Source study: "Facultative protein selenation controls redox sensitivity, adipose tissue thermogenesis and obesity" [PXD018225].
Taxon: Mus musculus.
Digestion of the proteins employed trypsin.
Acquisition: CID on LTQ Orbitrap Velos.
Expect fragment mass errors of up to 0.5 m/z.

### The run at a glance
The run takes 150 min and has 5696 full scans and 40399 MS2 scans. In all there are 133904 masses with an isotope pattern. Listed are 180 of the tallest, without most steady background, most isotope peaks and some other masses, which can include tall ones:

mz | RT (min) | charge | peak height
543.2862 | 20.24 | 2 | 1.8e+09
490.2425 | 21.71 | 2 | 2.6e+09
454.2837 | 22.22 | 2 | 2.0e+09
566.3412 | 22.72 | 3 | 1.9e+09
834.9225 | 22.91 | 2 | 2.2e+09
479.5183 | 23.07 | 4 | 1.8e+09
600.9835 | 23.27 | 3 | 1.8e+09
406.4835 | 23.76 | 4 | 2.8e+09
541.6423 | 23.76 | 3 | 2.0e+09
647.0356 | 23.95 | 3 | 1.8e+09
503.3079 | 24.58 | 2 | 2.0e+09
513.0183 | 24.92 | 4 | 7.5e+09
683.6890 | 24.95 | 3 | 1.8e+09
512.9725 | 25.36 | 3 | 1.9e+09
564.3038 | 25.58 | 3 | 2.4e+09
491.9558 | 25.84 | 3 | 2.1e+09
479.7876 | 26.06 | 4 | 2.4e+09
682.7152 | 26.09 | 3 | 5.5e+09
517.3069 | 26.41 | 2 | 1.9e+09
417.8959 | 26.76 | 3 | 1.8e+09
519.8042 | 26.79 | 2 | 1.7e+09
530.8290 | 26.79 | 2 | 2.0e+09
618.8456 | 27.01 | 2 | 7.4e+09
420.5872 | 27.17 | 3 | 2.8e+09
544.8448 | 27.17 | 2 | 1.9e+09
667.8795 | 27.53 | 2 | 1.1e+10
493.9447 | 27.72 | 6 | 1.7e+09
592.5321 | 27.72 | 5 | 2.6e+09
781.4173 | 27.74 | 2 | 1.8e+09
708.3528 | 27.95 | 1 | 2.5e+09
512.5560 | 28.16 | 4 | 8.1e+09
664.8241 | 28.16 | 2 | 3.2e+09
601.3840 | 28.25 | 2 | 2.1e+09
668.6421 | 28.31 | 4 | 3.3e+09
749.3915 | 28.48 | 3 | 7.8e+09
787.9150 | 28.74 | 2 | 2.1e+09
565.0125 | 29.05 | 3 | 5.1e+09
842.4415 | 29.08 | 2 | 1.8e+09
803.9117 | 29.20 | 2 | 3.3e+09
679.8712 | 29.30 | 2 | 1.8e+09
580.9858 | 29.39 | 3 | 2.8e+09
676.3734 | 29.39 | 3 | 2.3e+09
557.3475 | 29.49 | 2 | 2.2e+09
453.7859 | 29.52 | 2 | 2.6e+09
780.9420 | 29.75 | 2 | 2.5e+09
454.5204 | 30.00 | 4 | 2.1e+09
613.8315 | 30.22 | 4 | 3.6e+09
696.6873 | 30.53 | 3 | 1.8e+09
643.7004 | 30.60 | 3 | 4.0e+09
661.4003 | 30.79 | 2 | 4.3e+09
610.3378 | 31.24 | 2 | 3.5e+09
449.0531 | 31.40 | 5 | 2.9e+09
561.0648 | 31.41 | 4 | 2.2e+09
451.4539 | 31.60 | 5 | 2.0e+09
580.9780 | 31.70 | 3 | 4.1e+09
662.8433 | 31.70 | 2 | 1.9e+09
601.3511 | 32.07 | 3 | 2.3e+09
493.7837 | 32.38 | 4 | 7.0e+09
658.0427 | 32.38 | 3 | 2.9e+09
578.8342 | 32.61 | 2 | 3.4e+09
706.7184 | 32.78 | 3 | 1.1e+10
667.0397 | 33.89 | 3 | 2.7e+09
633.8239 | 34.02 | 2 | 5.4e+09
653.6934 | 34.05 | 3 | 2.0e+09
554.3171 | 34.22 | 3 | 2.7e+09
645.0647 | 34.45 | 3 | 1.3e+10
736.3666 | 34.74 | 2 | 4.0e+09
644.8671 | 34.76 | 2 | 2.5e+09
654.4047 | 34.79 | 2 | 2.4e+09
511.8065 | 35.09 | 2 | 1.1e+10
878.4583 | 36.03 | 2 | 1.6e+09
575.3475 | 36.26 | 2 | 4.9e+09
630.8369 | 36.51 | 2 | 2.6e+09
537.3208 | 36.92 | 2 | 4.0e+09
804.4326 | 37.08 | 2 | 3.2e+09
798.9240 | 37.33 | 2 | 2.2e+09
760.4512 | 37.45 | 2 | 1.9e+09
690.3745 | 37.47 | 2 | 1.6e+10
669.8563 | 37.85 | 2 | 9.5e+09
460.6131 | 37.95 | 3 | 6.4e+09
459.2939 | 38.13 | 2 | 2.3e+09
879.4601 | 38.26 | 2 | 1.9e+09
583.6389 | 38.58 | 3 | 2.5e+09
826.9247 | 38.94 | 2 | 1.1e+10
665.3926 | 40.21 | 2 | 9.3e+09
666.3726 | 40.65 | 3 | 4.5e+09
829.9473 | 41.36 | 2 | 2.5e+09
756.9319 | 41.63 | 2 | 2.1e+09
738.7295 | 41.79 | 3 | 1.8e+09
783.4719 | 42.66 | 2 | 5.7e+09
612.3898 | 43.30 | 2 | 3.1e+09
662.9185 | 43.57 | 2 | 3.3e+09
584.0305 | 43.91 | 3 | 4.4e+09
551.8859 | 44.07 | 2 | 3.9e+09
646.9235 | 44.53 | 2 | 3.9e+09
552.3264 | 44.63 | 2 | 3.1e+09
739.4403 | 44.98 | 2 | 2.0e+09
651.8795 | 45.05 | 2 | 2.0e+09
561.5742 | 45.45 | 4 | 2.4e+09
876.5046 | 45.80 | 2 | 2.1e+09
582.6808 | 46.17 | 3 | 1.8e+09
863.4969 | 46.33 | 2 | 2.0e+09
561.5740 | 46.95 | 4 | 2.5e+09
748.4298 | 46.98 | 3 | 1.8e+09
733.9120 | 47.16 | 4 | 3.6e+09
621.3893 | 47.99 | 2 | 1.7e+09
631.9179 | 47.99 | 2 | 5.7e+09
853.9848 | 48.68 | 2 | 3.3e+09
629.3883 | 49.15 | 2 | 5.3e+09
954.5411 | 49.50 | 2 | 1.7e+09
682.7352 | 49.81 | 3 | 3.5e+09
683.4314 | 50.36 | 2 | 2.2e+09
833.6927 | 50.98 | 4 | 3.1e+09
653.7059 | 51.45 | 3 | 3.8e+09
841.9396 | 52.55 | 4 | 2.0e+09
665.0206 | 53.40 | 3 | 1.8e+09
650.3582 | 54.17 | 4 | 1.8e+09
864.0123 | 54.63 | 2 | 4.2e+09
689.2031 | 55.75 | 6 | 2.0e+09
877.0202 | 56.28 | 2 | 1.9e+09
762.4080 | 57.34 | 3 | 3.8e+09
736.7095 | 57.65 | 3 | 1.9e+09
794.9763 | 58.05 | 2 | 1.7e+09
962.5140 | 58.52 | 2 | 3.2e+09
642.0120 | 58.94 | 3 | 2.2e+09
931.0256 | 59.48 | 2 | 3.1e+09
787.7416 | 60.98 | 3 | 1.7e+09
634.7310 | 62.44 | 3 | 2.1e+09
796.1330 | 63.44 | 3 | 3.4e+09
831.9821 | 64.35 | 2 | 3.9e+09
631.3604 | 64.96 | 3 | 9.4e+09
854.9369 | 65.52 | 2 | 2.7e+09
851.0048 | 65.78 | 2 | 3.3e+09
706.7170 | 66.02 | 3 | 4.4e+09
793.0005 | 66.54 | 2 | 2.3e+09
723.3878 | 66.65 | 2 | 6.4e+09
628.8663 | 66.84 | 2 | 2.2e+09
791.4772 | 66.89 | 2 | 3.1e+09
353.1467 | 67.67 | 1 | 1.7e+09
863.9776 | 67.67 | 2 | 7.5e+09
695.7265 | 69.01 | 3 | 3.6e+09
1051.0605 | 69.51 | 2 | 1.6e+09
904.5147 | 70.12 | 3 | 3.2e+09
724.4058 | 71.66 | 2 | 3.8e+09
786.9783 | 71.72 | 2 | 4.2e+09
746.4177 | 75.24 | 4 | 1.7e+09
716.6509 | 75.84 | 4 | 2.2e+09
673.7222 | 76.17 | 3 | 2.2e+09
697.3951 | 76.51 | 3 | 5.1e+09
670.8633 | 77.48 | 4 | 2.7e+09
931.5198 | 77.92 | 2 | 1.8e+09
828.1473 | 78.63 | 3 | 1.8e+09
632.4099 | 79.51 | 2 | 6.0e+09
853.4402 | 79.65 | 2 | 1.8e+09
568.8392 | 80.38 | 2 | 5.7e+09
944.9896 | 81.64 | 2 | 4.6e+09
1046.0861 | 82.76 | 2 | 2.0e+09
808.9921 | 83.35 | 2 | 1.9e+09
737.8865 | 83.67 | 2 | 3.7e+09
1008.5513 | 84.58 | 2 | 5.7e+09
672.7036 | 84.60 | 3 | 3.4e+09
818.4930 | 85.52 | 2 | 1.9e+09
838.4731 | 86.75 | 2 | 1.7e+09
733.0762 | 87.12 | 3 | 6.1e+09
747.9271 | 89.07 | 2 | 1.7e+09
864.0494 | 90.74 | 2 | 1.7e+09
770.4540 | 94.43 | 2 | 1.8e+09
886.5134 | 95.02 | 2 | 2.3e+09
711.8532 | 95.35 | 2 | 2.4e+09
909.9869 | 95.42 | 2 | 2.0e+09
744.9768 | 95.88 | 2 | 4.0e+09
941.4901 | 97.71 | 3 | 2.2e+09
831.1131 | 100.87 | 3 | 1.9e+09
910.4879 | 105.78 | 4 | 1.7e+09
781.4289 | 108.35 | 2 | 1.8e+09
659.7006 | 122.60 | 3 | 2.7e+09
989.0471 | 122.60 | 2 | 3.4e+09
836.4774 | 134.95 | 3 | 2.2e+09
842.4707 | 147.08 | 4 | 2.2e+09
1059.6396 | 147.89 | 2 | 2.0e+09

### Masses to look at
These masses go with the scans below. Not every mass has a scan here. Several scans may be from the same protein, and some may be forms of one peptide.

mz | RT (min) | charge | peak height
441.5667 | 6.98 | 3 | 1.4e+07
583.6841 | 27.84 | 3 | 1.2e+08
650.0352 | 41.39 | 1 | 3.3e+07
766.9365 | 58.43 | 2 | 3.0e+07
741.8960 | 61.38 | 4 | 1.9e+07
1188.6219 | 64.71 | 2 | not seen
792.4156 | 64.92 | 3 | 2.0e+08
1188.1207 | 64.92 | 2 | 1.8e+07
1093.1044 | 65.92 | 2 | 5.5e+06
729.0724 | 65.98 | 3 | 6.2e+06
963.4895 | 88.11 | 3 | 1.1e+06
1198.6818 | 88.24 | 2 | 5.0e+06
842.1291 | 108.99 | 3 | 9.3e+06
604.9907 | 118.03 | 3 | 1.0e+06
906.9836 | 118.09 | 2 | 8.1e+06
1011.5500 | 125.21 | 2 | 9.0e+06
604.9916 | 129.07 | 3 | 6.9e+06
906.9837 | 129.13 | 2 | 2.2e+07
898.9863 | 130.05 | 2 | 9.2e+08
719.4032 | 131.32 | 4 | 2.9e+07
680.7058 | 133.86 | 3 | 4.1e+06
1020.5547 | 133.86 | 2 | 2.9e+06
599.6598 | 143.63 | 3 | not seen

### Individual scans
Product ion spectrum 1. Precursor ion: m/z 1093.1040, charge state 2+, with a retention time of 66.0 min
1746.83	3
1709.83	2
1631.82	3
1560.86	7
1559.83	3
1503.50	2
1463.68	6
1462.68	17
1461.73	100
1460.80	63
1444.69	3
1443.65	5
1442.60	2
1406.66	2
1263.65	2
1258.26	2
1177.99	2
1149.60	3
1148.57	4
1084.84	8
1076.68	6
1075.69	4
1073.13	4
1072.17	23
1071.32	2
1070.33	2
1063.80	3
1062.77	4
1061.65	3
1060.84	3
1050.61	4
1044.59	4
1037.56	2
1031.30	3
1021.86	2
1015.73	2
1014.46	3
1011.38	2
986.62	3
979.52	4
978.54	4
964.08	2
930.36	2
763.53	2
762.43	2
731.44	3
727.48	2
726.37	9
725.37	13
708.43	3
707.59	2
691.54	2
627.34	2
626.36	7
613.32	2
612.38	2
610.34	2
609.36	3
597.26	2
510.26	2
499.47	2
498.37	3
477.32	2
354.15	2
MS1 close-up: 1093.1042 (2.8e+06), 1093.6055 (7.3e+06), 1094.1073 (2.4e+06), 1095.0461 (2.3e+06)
Peak labels: y2 (477.32), b6-NH3 (609.36), b6 (626.36), b6+i (627.34), b7-NH3 (708.43), b7 (725.37), y5 (762.43), y7 (978.54), y17^2 (979.52), b10 (1037.56), b11-H2O (1076.68), y9 (1148.57), y9+i (1149.60), y12 (1460.80), y13 (1559.83)
Top hit: VQVLDAVPTNGLTDADVTK(+229.16) (prob. 99%)
From: 1-acyl-sn-glycerol-3-phosphate acyltransferase beta (Agpat2, Q8K3K7)

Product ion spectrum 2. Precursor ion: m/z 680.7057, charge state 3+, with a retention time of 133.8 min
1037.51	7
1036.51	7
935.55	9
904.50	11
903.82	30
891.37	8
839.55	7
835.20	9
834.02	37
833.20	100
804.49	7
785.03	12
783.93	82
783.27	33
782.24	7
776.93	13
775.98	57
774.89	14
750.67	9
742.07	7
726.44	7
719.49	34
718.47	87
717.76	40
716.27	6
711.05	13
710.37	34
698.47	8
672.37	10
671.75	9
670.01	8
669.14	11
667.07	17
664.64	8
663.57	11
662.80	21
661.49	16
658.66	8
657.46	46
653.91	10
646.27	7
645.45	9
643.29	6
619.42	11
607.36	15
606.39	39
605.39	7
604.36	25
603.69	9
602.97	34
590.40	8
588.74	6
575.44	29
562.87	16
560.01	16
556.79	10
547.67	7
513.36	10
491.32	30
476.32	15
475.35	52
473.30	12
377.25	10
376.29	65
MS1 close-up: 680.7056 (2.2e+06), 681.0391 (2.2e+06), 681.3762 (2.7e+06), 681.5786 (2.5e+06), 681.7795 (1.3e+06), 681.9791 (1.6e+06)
Peak labels: y1 (376.29), y1+i (377.25), y2 (475.35), y2+i (476.32), b9^2 (575.44), y3 (606.39), y3+i (607.36), y10^2 or b11^2 (661.49), y11^2 (711.05), b12^2 (717.76), b13^2 (783.27), b14^2 (833.20), b8 (1036.51)
Top hit: (+229.16)-TAMSVMADLGDLMVK(+229.16) (prob. 99%)
From: 1-acyl-sn-glycerol-3-phosphate acyltransferase beta (Agpat2, Q8K3K7)

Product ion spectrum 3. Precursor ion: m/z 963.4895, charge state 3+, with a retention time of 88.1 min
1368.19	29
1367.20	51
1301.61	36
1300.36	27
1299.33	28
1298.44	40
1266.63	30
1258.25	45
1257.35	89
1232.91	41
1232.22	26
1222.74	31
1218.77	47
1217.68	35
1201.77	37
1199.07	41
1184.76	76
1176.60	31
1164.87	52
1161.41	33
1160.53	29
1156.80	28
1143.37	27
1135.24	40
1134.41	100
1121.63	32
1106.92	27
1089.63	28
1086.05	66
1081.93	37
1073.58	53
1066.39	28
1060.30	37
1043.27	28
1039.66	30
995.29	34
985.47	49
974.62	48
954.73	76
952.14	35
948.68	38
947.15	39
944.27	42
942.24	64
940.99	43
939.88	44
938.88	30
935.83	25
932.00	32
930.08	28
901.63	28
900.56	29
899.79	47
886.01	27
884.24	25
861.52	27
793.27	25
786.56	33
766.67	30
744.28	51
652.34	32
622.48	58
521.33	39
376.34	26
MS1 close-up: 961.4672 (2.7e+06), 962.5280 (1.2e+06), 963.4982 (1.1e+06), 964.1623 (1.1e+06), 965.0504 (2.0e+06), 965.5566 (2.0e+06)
Peak labels: y1 (376.34), b2 (521.33), y3 (622.48), b5 (861.52), b6 (974.62), y15^2 (1043.27), b7 (1073.58), b16^2 (1134.41), y17^2 (1184.76), b8 (1201.77), b18^2 (1257.35)
Top hit: (+229.16)-QYPWGIVQVENENHC(+125.05)DFVK(+229.16) (prob. 95%)
From: Septin-10 (Septin10, Q8C650)

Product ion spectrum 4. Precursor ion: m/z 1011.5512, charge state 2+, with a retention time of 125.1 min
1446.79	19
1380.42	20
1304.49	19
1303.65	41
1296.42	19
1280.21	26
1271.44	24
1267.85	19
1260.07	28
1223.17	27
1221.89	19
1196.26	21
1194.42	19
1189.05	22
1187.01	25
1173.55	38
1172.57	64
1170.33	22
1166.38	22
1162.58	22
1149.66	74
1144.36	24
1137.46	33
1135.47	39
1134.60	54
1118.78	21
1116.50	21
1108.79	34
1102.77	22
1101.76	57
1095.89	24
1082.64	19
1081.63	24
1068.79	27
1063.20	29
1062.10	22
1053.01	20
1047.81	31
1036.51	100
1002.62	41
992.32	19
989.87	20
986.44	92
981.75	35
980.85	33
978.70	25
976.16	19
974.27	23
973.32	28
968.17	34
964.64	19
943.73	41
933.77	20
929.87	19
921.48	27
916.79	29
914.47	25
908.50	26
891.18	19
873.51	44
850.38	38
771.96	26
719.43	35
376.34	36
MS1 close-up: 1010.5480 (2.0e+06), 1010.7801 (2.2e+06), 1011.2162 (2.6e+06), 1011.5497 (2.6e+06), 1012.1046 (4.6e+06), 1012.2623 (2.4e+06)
Peak labels: y1 (376.34), y4 or b5 (719.43), b6 (850.38), y6 (873.51), b7 (921.48), y7 (986.44), prec-H2O^2 (1002.62), b8 (1036.51), y8 (1101.76), y8+i (1102.77), b9 (1149.66), y9 (1172.57), y9+i (1173.55), y10 (1303.65), y10+i (1304.49)
Top hit: (+229.16)-TAMSVMADLGD(-18.01)LMVK(+229.16) (prob. 75%); alternatively another sequence or form (prob. 25%)
From: 1-acyl-sn-glycerol-3-phosphate acyltransferase beta (Agpat2, Q8K3K7), if the peptide is right

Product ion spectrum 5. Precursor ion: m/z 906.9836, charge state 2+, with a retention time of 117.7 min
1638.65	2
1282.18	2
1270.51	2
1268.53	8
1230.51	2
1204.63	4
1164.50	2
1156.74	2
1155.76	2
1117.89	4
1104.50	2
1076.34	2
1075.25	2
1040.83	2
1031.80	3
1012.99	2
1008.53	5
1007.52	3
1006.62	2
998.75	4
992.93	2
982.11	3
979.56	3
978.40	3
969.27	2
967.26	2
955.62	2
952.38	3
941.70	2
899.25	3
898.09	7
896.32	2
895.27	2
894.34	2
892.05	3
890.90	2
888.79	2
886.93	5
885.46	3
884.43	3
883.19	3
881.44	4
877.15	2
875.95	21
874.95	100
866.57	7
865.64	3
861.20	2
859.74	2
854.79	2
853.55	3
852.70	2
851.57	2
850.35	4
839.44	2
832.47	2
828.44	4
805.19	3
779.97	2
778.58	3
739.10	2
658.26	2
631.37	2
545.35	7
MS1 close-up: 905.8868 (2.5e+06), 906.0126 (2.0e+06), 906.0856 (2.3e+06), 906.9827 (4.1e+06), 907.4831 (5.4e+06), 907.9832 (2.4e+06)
Peak labels: b3 (545.35), a4 (631.37), b7 (1006.62), y8 (1007.52), y10 (1268.53)
Top hit: (+229.16)-TVDNM(+15.99)SIISWFVR (prob. 90%)
From: 1-acyl-sn-glycerol-3-phosphate acyltransferase beta (Agpat2, Q8K3K7)

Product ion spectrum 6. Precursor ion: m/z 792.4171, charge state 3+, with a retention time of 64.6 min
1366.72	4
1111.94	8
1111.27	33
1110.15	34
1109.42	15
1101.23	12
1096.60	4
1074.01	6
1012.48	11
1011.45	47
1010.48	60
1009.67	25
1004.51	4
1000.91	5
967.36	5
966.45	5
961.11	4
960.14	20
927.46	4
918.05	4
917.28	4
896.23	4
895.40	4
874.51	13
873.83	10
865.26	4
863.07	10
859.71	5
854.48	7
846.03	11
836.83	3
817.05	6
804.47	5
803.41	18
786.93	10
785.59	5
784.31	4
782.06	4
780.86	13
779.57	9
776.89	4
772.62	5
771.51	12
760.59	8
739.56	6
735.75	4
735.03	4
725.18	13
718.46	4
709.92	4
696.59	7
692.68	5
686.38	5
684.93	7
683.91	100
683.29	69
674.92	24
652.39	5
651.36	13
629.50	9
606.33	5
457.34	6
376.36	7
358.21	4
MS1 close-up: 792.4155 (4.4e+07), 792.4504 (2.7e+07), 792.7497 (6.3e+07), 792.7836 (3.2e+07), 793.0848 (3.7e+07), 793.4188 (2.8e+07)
Peak labels: y1 (376.36), b2 (457.34), y3 (651.36), y3+i (652.39), y8^2 (683.29), y11^2 (846.03), b11^2 (863.07), b5 (895.40), y12^2 (960.14), y5 (966.45), y13^2 (1009.67), b6 (1010.48), b6+i (1011.45)
Top hit: (+229.16)-QVC(+125.05)PLDNREWEFQK(+229.16) (prob. 99%)
From: E3 ubiquitin-protein ligase RBX1 (Rbx1, P62878)

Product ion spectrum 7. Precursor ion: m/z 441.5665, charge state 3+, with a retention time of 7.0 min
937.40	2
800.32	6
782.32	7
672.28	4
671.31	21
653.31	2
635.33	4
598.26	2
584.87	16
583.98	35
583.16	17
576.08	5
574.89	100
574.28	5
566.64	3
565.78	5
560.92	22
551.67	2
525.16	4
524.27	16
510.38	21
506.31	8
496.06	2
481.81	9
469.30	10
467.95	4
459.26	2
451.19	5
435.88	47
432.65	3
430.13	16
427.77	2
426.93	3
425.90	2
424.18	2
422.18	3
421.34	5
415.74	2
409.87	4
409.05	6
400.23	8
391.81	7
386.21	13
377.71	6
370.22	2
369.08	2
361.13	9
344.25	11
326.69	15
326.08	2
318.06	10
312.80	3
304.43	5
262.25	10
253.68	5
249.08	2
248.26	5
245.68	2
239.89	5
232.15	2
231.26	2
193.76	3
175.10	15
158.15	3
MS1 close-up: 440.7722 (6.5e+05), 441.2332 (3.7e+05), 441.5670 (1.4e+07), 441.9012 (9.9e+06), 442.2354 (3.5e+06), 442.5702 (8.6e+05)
Peak labels: y1-NH3 (158.15), y1 (175.10), b1^2 (193.76), b2^2 (262.25), b3^2 (326.69), y3 (361.13), b1 (386.21), b4^2 (400.23), prec-H2O^3 (435.88), y7^2 (469.30), b5^2 (481.81), b2-NH3 (506.31), b6^2 (510.38), y4 (524.27), y4+i (525.16), b7-H2O^2 (565.78), b7^2 (574.89), b3-NH3 (635.33), y5 (671.31), y5+i (672.28), y6 (800.32), y7 (937.40)
Top hit: (+229.16)-RHEFYGER (prob. 99%)
From: Septin-10 (Septin10, Q8C650)

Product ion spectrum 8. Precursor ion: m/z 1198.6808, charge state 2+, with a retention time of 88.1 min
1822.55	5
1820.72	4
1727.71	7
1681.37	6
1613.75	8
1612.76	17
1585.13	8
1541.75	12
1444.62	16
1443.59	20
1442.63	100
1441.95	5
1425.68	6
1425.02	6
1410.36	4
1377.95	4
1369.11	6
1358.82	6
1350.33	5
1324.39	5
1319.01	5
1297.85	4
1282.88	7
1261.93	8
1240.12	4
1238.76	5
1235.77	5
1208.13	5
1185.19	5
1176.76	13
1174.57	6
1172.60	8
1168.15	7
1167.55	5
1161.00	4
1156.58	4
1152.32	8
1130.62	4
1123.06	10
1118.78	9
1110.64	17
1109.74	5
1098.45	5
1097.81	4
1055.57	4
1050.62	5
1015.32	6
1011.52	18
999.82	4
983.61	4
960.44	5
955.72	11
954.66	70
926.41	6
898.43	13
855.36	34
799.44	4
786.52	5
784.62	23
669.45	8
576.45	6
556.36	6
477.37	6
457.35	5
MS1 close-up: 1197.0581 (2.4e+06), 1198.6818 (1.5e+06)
Peak labels: b2 (457.35), y2 (477.37), b3 (556.36), y3 (576.45), b4 (669.45), b5 (784.62), b6 (855.36), a7 (926.41), b7 (954.66), b7+i (955.72), y7 (960.44), y8-H2O (1055.57), y9 (1130.62), y12-NH3 (1425.68), y12 (1442.63), y12+i (1443.59), y13 (1541.75), y14 (1612.76), y14+i (1613.75), y15 (1727.71), b16 (1820.72)
Top hit: (+229.16)-VQVLDAVPTNGLTDAD(-18.01)VTK(+229.16) (prob. 35%); alternatively (+229.16)-VQVLDAVPTNGLTD(-18.01)ADVTK(+229.16) (prob. 35%); alternatively (+229.16)-VQVLDAVPTNGLT(-18.01)DADVTK(+229.16) (prob. 20%)
The peaks do not settle the modification site.
From: 1-acyl-sn-glycerol-3-phosphate acyltransferase beta (Agpat2, Q8K3K7)

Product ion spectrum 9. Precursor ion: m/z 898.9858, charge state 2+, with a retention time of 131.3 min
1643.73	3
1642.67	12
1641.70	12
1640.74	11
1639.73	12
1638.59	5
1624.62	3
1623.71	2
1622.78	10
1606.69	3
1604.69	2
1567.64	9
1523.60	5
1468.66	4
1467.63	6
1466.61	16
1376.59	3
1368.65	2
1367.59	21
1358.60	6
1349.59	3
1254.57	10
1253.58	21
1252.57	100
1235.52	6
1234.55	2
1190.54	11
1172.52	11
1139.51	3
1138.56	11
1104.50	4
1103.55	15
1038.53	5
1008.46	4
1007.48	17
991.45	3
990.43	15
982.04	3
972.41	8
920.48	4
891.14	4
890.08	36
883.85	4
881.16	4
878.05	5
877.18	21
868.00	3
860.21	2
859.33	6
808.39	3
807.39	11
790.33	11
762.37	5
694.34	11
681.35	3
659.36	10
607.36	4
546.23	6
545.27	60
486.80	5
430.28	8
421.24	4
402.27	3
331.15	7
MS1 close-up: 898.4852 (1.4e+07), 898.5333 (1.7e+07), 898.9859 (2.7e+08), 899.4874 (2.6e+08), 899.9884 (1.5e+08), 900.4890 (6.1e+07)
Compared with scan 5, the neutral mass is about 16.00 Da lighter. Recurring here: scan 5's b3 and y8. Moved by the same mass: that scan's b7 to 990.43, y10 to 1252.57.
Peak labels: b1 (331.15), a2 (402.27), y3 (421.24), b2 (430.28), b3 (545.27), b3+i (546.23), y4 (607.36), b4 (659.36), y5 (694.34), a5 (762.37), b5 (790.33), y6 (807.39), y6+i (808.39), b6-H2O (859.33), b6-H2O+i (860.21), prec-H2O^2 (890.08), y7 (920.48), b7-H2O (972.41), b7 (990.43), b7+i (991.45), y8 (1007.48), y8+i (1008.46), b8 (1103.55), b8+i (1104.50), y9 (1138.56), y9+i (1139.51), b9-H2O (1172.52), b9 (1190.54), y10-H2O (1234.55), y10-NH3 (1235.52), y10 (1252.57), y10+i (1253.58), y11-H2O (1349.59), b10-H2O (1358.60), y11 (1367.59), y11+i (1368.65), b10 (1376.59), y12 (1466.61), y12+i (1467.63), b11 (1523.60), b12-H2O (1604.69), b12 (1622.78), b12+i (1623.71)
Top hit: (+229.16)-TVDNMSIISWFVR (prob. 99%)
From: 1-acyl-sn-glycerol-3-phosphate acyltransferase beta (Agpat2, Q8K3K7)

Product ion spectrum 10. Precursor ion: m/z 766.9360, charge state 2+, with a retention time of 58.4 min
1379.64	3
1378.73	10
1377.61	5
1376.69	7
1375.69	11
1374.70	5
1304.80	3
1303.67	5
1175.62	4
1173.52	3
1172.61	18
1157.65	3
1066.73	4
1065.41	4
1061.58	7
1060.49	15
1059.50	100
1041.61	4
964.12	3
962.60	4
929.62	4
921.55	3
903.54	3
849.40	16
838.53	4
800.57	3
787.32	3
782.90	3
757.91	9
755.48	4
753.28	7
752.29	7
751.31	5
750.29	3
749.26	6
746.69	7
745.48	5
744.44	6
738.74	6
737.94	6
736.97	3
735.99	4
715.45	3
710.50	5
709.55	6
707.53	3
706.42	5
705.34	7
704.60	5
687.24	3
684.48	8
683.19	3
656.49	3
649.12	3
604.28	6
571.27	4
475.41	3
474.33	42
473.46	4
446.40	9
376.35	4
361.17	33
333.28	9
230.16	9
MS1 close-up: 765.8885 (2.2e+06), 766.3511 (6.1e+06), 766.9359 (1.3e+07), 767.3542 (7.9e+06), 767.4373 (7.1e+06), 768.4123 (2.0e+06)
Peak labels: a1 (333.28), b1 (361.17), y1 (376.35), a2 (446.40), b2 (474.33), b2+i (475.41), b3 (571.27), y2 (604.28), b4 (684.48), y3-H2O (687.24), y3 (705.34), y4-H2O (744.44), prec-H2O^2 (757.91), y5 (849.40), b7 (929.62), y6 (962.60), y7-H2O (1041.61), y7 (1059.50), y7+i (1060.49), b8 (1157.65), y8 (1172.61), y8+i (1173.52)
Top hit: (+229.16)-MLPISGTC(+125.05)K(+229.16) (prob. 99%)
From: THUMP domain-containing protein 1 (Thumpd1, Q99J36)

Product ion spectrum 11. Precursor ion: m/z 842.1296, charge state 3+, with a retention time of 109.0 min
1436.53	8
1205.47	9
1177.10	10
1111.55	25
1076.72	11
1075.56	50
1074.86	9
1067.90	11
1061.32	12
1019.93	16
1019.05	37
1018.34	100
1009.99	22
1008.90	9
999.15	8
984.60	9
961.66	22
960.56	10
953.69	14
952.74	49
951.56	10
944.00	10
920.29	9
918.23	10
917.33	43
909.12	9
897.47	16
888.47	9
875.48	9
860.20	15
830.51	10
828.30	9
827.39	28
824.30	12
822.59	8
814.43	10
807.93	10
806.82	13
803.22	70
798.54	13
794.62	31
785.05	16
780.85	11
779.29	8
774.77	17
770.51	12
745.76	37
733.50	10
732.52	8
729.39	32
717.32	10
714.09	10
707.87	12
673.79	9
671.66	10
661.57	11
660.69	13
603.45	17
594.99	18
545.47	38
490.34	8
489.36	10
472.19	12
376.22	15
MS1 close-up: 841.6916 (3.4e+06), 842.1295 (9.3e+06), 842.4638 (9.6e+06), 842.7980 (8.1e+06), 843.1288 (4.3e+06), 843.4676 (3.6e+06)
Peak labels: y1 (376.22), b5-H2O or y2-NH3 (472.19), y2 (489.36), y5^2 (545.47), y3 or b12^2 (603.45), y4 (732.52), y9^2 (774.77), y17^3 (785.05), y10^2 (803.22), y12^2 (917.33), b9 (920.29), y13^2 (952.74), b16^2 (961.66), y14^2 (1018.34), y15^2 (1067.90), y16^2 (1111.55), y17^2 (1177.10), b12 (1205.47)
Top hit: TAMSVMADLGDLMVK(+229.16)ENLK(+229.16) (prob. 99%)
From: 1-acyl-sn-glycerol-3-phosphate acyltransferase beta (Agpat2, Q8K3K7)

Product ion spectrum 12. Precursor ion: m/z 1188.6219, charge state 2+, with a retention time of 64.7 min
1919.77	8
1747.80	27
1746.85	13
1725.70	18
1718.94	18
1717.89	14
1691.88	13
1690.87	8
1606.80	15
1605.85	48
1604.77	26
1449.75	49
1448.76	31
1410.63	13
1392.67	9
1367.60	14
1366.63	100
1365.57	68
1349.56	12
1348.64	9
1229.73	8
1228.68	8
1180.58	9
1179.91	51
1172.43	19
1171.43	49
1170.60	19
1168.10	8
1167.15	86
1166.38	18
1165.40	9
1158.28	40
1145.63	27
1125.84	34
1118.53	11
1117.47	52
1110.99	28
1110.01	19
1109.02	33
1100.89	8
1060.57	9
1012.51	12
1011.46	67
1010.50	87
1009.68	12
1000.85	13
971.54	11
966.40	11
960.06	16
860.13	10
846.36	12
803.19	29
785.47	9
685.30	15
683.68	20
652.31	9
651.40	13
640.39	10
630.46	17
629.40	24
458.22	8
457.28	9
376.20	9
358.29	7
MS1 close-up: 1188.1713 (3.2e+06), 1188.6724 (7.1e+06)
Peak labels: y1 (376.20), b2 (457.28), y3 (651.40), y8^2 (683.68), b3 (685.30), y12^2 (960.06), y5 (966.40), y13^2 (1009.68), b6 (1010.50), b6+i (1011.46), y8-NH3 (1348.64), y8 (1365.57), b9-NH3 (1392.67), y11 (1690.87)
Top hit: (+229.16)-QVC(+125.05)PLDNREWEFQK(+229.16) selected as M+1 (prob. 60%); alternatively (+229.16)-QVC(+125.05)PLDN(+0.98)REWEFQK(+229.16) (prob. 35%)
The extra dalton could be deamidation or an isotope peak.
From: E3 ubiquitin-protein ligase RBX1 (Rbx1, P62878)

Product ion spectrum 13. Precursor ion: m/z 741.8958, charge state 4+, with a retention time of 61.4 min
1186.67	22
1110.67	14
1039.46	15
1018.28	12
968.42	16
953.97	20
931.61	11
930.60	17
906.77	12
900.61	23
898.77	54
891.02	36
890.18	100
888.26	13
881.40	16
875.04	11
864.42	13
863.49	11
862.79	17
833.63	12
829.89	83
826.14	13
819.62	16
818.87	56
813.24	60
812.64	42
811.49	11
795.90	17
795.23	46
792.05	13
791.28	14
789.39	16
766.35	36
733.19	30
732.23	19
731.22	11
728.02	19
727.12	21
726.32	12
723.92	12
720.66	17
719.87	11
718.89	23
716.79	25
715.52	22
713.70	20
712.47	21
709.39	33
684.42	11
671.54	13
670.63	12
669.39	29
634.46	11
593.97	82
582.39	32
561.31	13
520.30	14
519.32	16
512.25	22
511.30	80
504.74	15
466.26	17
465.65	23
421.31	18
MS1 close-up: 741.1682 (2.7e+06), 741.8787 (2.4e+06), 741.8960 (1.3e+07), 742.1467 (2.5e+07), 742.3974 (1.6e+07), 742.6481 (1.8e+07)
Peak labels: y5 (511.30), y5+i (512.25), b3 (519.32), y6 (582.39), b10^2 (593.97), y7 (669.39), b5 (715.52), y18^2 (718.89), y9 (811.49), b17^2 or y10-H2O (864.42), y22^2 (890.18), b8 (930.60), b8+i (931.61), y23^2 (953.97), y24^2 (1018.28), b10 (1186.67)
Top hit: (+229.16)-FAAPVSGAQQPSASAGAAAAAAAAASAPAAPR (prob. 90%)
From: E3 ubiquitin-protein ligase ZNRF2 (Znrf2, Q71FD5)

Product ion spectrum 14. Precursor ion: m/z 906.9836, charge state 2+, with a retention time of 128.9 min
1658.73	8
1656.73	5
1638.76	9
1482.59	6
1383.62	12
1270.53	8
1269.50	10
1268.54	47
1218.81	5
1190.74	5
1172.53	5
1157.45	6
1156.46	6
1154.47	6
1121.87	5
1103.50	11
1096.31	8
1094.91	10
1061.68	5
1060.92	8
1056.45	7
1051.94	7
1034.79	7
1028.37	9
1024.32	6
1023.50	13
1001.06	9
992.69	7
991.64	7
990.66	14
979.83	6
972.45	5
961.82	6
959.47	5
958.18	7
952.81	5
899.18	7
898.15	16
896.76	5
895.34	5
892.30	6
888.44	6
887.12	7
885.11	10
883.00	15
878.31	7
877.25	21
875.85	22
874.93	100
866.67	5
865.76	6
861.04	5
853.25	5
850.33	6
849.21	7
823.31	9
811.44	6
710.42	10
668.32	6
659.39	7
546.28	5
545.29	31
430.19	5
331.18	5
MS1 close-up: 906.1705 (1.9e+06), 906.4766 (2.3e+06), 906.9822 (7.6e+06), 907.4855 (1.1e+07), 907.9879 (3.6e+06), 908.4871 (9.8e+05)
Compared with scan 9, this peptide measures about 16.00 Da heavier. The peaks in common include that scan's b1, b2, b3, b4 and b8. Shifted by that mass: scan 9's b12 to 1638.76, y5 to 710.42, y6 to 823.31, y8 to 1023.50, y9 to 1154.47.
Peak labels: b1 (331.18), b2 (430.19), b3 (545.29), b3+i (546.28), b4 (659.39), y5 (710.42), y6 (823.31), b6 (877.25), b6+i (878.31), prec-H2O^2 (898.15), b7-H2O (972.45), y8 (1023.50), y8+i (1024.32), b8 (1103.50), y9 (1154.47), b9-H2O (1172.53), y10 (1268.54), y10+i (1269.50), y11 (1383.62), y12 (1482.59), b12 (1638.76)
Top hit: (+229.16)-TVDNMSIISW(+15.99)FVR (prob. 98%)
From: 1-acyl-sn-glycerol-3-phosphate acyltransferase beta (Agpat2, Q8K3K7)

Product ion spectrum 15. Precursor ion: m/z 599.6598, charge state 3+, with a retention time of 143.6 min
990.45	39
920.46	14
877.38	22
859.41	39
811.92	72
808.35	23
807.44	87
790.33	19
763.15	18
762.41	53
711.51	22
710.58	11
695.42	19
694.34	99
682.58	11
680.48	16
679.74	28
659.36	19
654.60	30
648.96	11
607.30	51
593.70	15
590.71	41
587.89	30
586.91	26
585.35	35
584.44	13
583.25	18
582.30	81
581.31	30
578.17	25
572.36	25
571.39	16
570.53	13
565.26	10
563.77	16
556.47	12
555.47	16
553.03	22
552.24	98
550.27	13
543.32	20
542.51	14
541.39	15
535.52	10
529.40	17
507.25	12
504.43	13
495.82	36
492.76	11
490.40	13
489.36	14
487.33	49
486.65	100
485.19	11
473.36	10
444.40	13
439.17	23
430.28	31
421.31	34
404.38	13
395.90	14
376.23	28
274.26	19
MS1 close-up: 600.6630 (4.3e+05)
Same neutral mass as scan 9, at another charge, but 12 min later. Shared peaks include that scan's b4, b5, b7, y3, y4, y5, y6 and y7.
Peak labels: y2 (274.26), y6^2 (404.38), y3 (421.31), b2 (430.28), b6^2 (439.17), b7^2 (495.82), y8^2 (504.43), b8-H2O^2 (543.32), b8^2 (552.24), b9-H2O^2 (586.91), prec-H2O^3 (593.70), y4 (607.30), b4 (659.36), y5 (694.34), y5+i (695.42), b11^2 (762.41), b5 (790.33), y6 (807.44), y6+i (808.35), b12^2 (811.92), b6 (877.38), y7 (920.46), b7 (990.45)
Top hit: (+229.16)-TVDNMSIISWFVR (prob. 99%)
From: 1-acyl-sn-glycerol-3-phosphate acyltransferase beta (Agpat2, Q8K3K7)

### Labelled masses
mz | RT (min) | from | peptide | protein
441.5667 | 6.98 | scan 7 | (+229.16)-RHEFYGER | Septin10
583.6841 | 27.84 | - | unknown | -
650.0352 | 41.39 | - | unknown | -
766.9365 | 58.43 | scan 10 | (+229.16)-MLPISGTC(+125.05)K(+229.16) | Thumpd1
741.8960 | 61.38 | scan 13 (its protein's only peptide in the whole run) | (+229.16)-FAAPVSGAQQPSASAGAAAAAAAAASAPAAPR | Znrf2 (rests on one peptide)
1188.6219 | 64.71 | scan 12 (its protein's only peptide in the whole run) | (+229.16)-QVC(+125.05)PLDNREWEFQK(+229.16) selected as M+1 (uncertain) | Rbx1 (rests on one peptide)
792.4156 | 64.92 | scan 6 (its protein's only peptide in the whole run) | (+229.16)-QVC(+125.05)PLDNREWEFQK(+229.16) | Rbx1 (rests on one peptide)
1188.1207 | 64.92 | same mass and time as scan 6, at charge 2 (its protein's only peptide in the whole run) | (+229.16)-QVC(+125.05)PLDNREWEFQK(+229.16) | Rbx1 (rests on one peptide)
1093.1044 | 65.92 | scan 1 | VQVLDAVPTNGLTDADVTK(+229.16) | Agpat2
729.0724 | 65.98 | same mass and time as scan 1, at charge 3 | VQVLDAVPTNGLTDADVTK(+229.16) | Agpat2
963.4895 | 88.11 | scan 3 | (+229.16)-QYPWGIVQVENENHC(+125.05)DFVK(+229.16) | Septin10
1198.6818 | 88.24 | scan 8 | (+229.16)-VQVLDAVPTNGLTDAD(-18.01)VTK(+229.16) (site uncertain) | Agpat2
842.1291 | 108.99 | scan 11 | TAMSVMADLGDLMVK(+229.16)ENLK(+229.16) | Agpat2
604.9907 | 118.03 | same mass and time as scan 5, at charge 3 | (+229.16)-TVDNM(+15.99)SIISWFVR | Agpat2
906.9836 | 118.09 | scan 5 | (+229.16)-TVDNM(+15.99)SIISWFVR | Agpat2
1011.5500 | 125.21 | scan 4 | (+229.16)-TAMSVMADLGD(-18.01)LMVK(+229.16) (uncertain) | Agpat2, if the peptide is right
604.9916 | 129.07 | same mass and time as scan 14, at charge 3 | (+229.16)-TVDNMSIISW(+15.99)FVR | Agpat2
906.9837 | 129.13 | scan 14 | (+229.16)-TVDNMSIISW(+15.99)FVR | Agpat2
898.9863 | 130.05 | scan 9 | (+229.16)-TVDNMSIISWFVR | Agpat2
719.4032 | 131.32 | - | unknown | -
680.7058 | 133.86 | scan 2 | (+229.16)-TAMSVMADLGDLMVK(+229.16) | Agpat2
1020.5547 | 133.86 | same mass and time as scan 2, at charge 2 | (+229.16)-TAMSVMADLGDLMVK(+229.16) | Agpat2
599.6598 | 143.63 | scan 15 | (+229.16)-TVDNMSIISWFVR | Agpat2

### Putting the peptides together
- Scans 1, 2, 5, 8, 9, 11, 14 and 15: 4 peptides of 1-acyl-sn-glycerol-3-phosphate acyltransferase beta (Agpat2, Q8K3K7). These scans cover residues 56-68, 148-166 and 225-243 of its 278 residues. Scan 4 may belong here too.
- Scans 3 and 7: 2 peptides of Septin-10 (Septin10, Q8C650). These scans cover residues 252-270 and 325-332 of its 452 residues.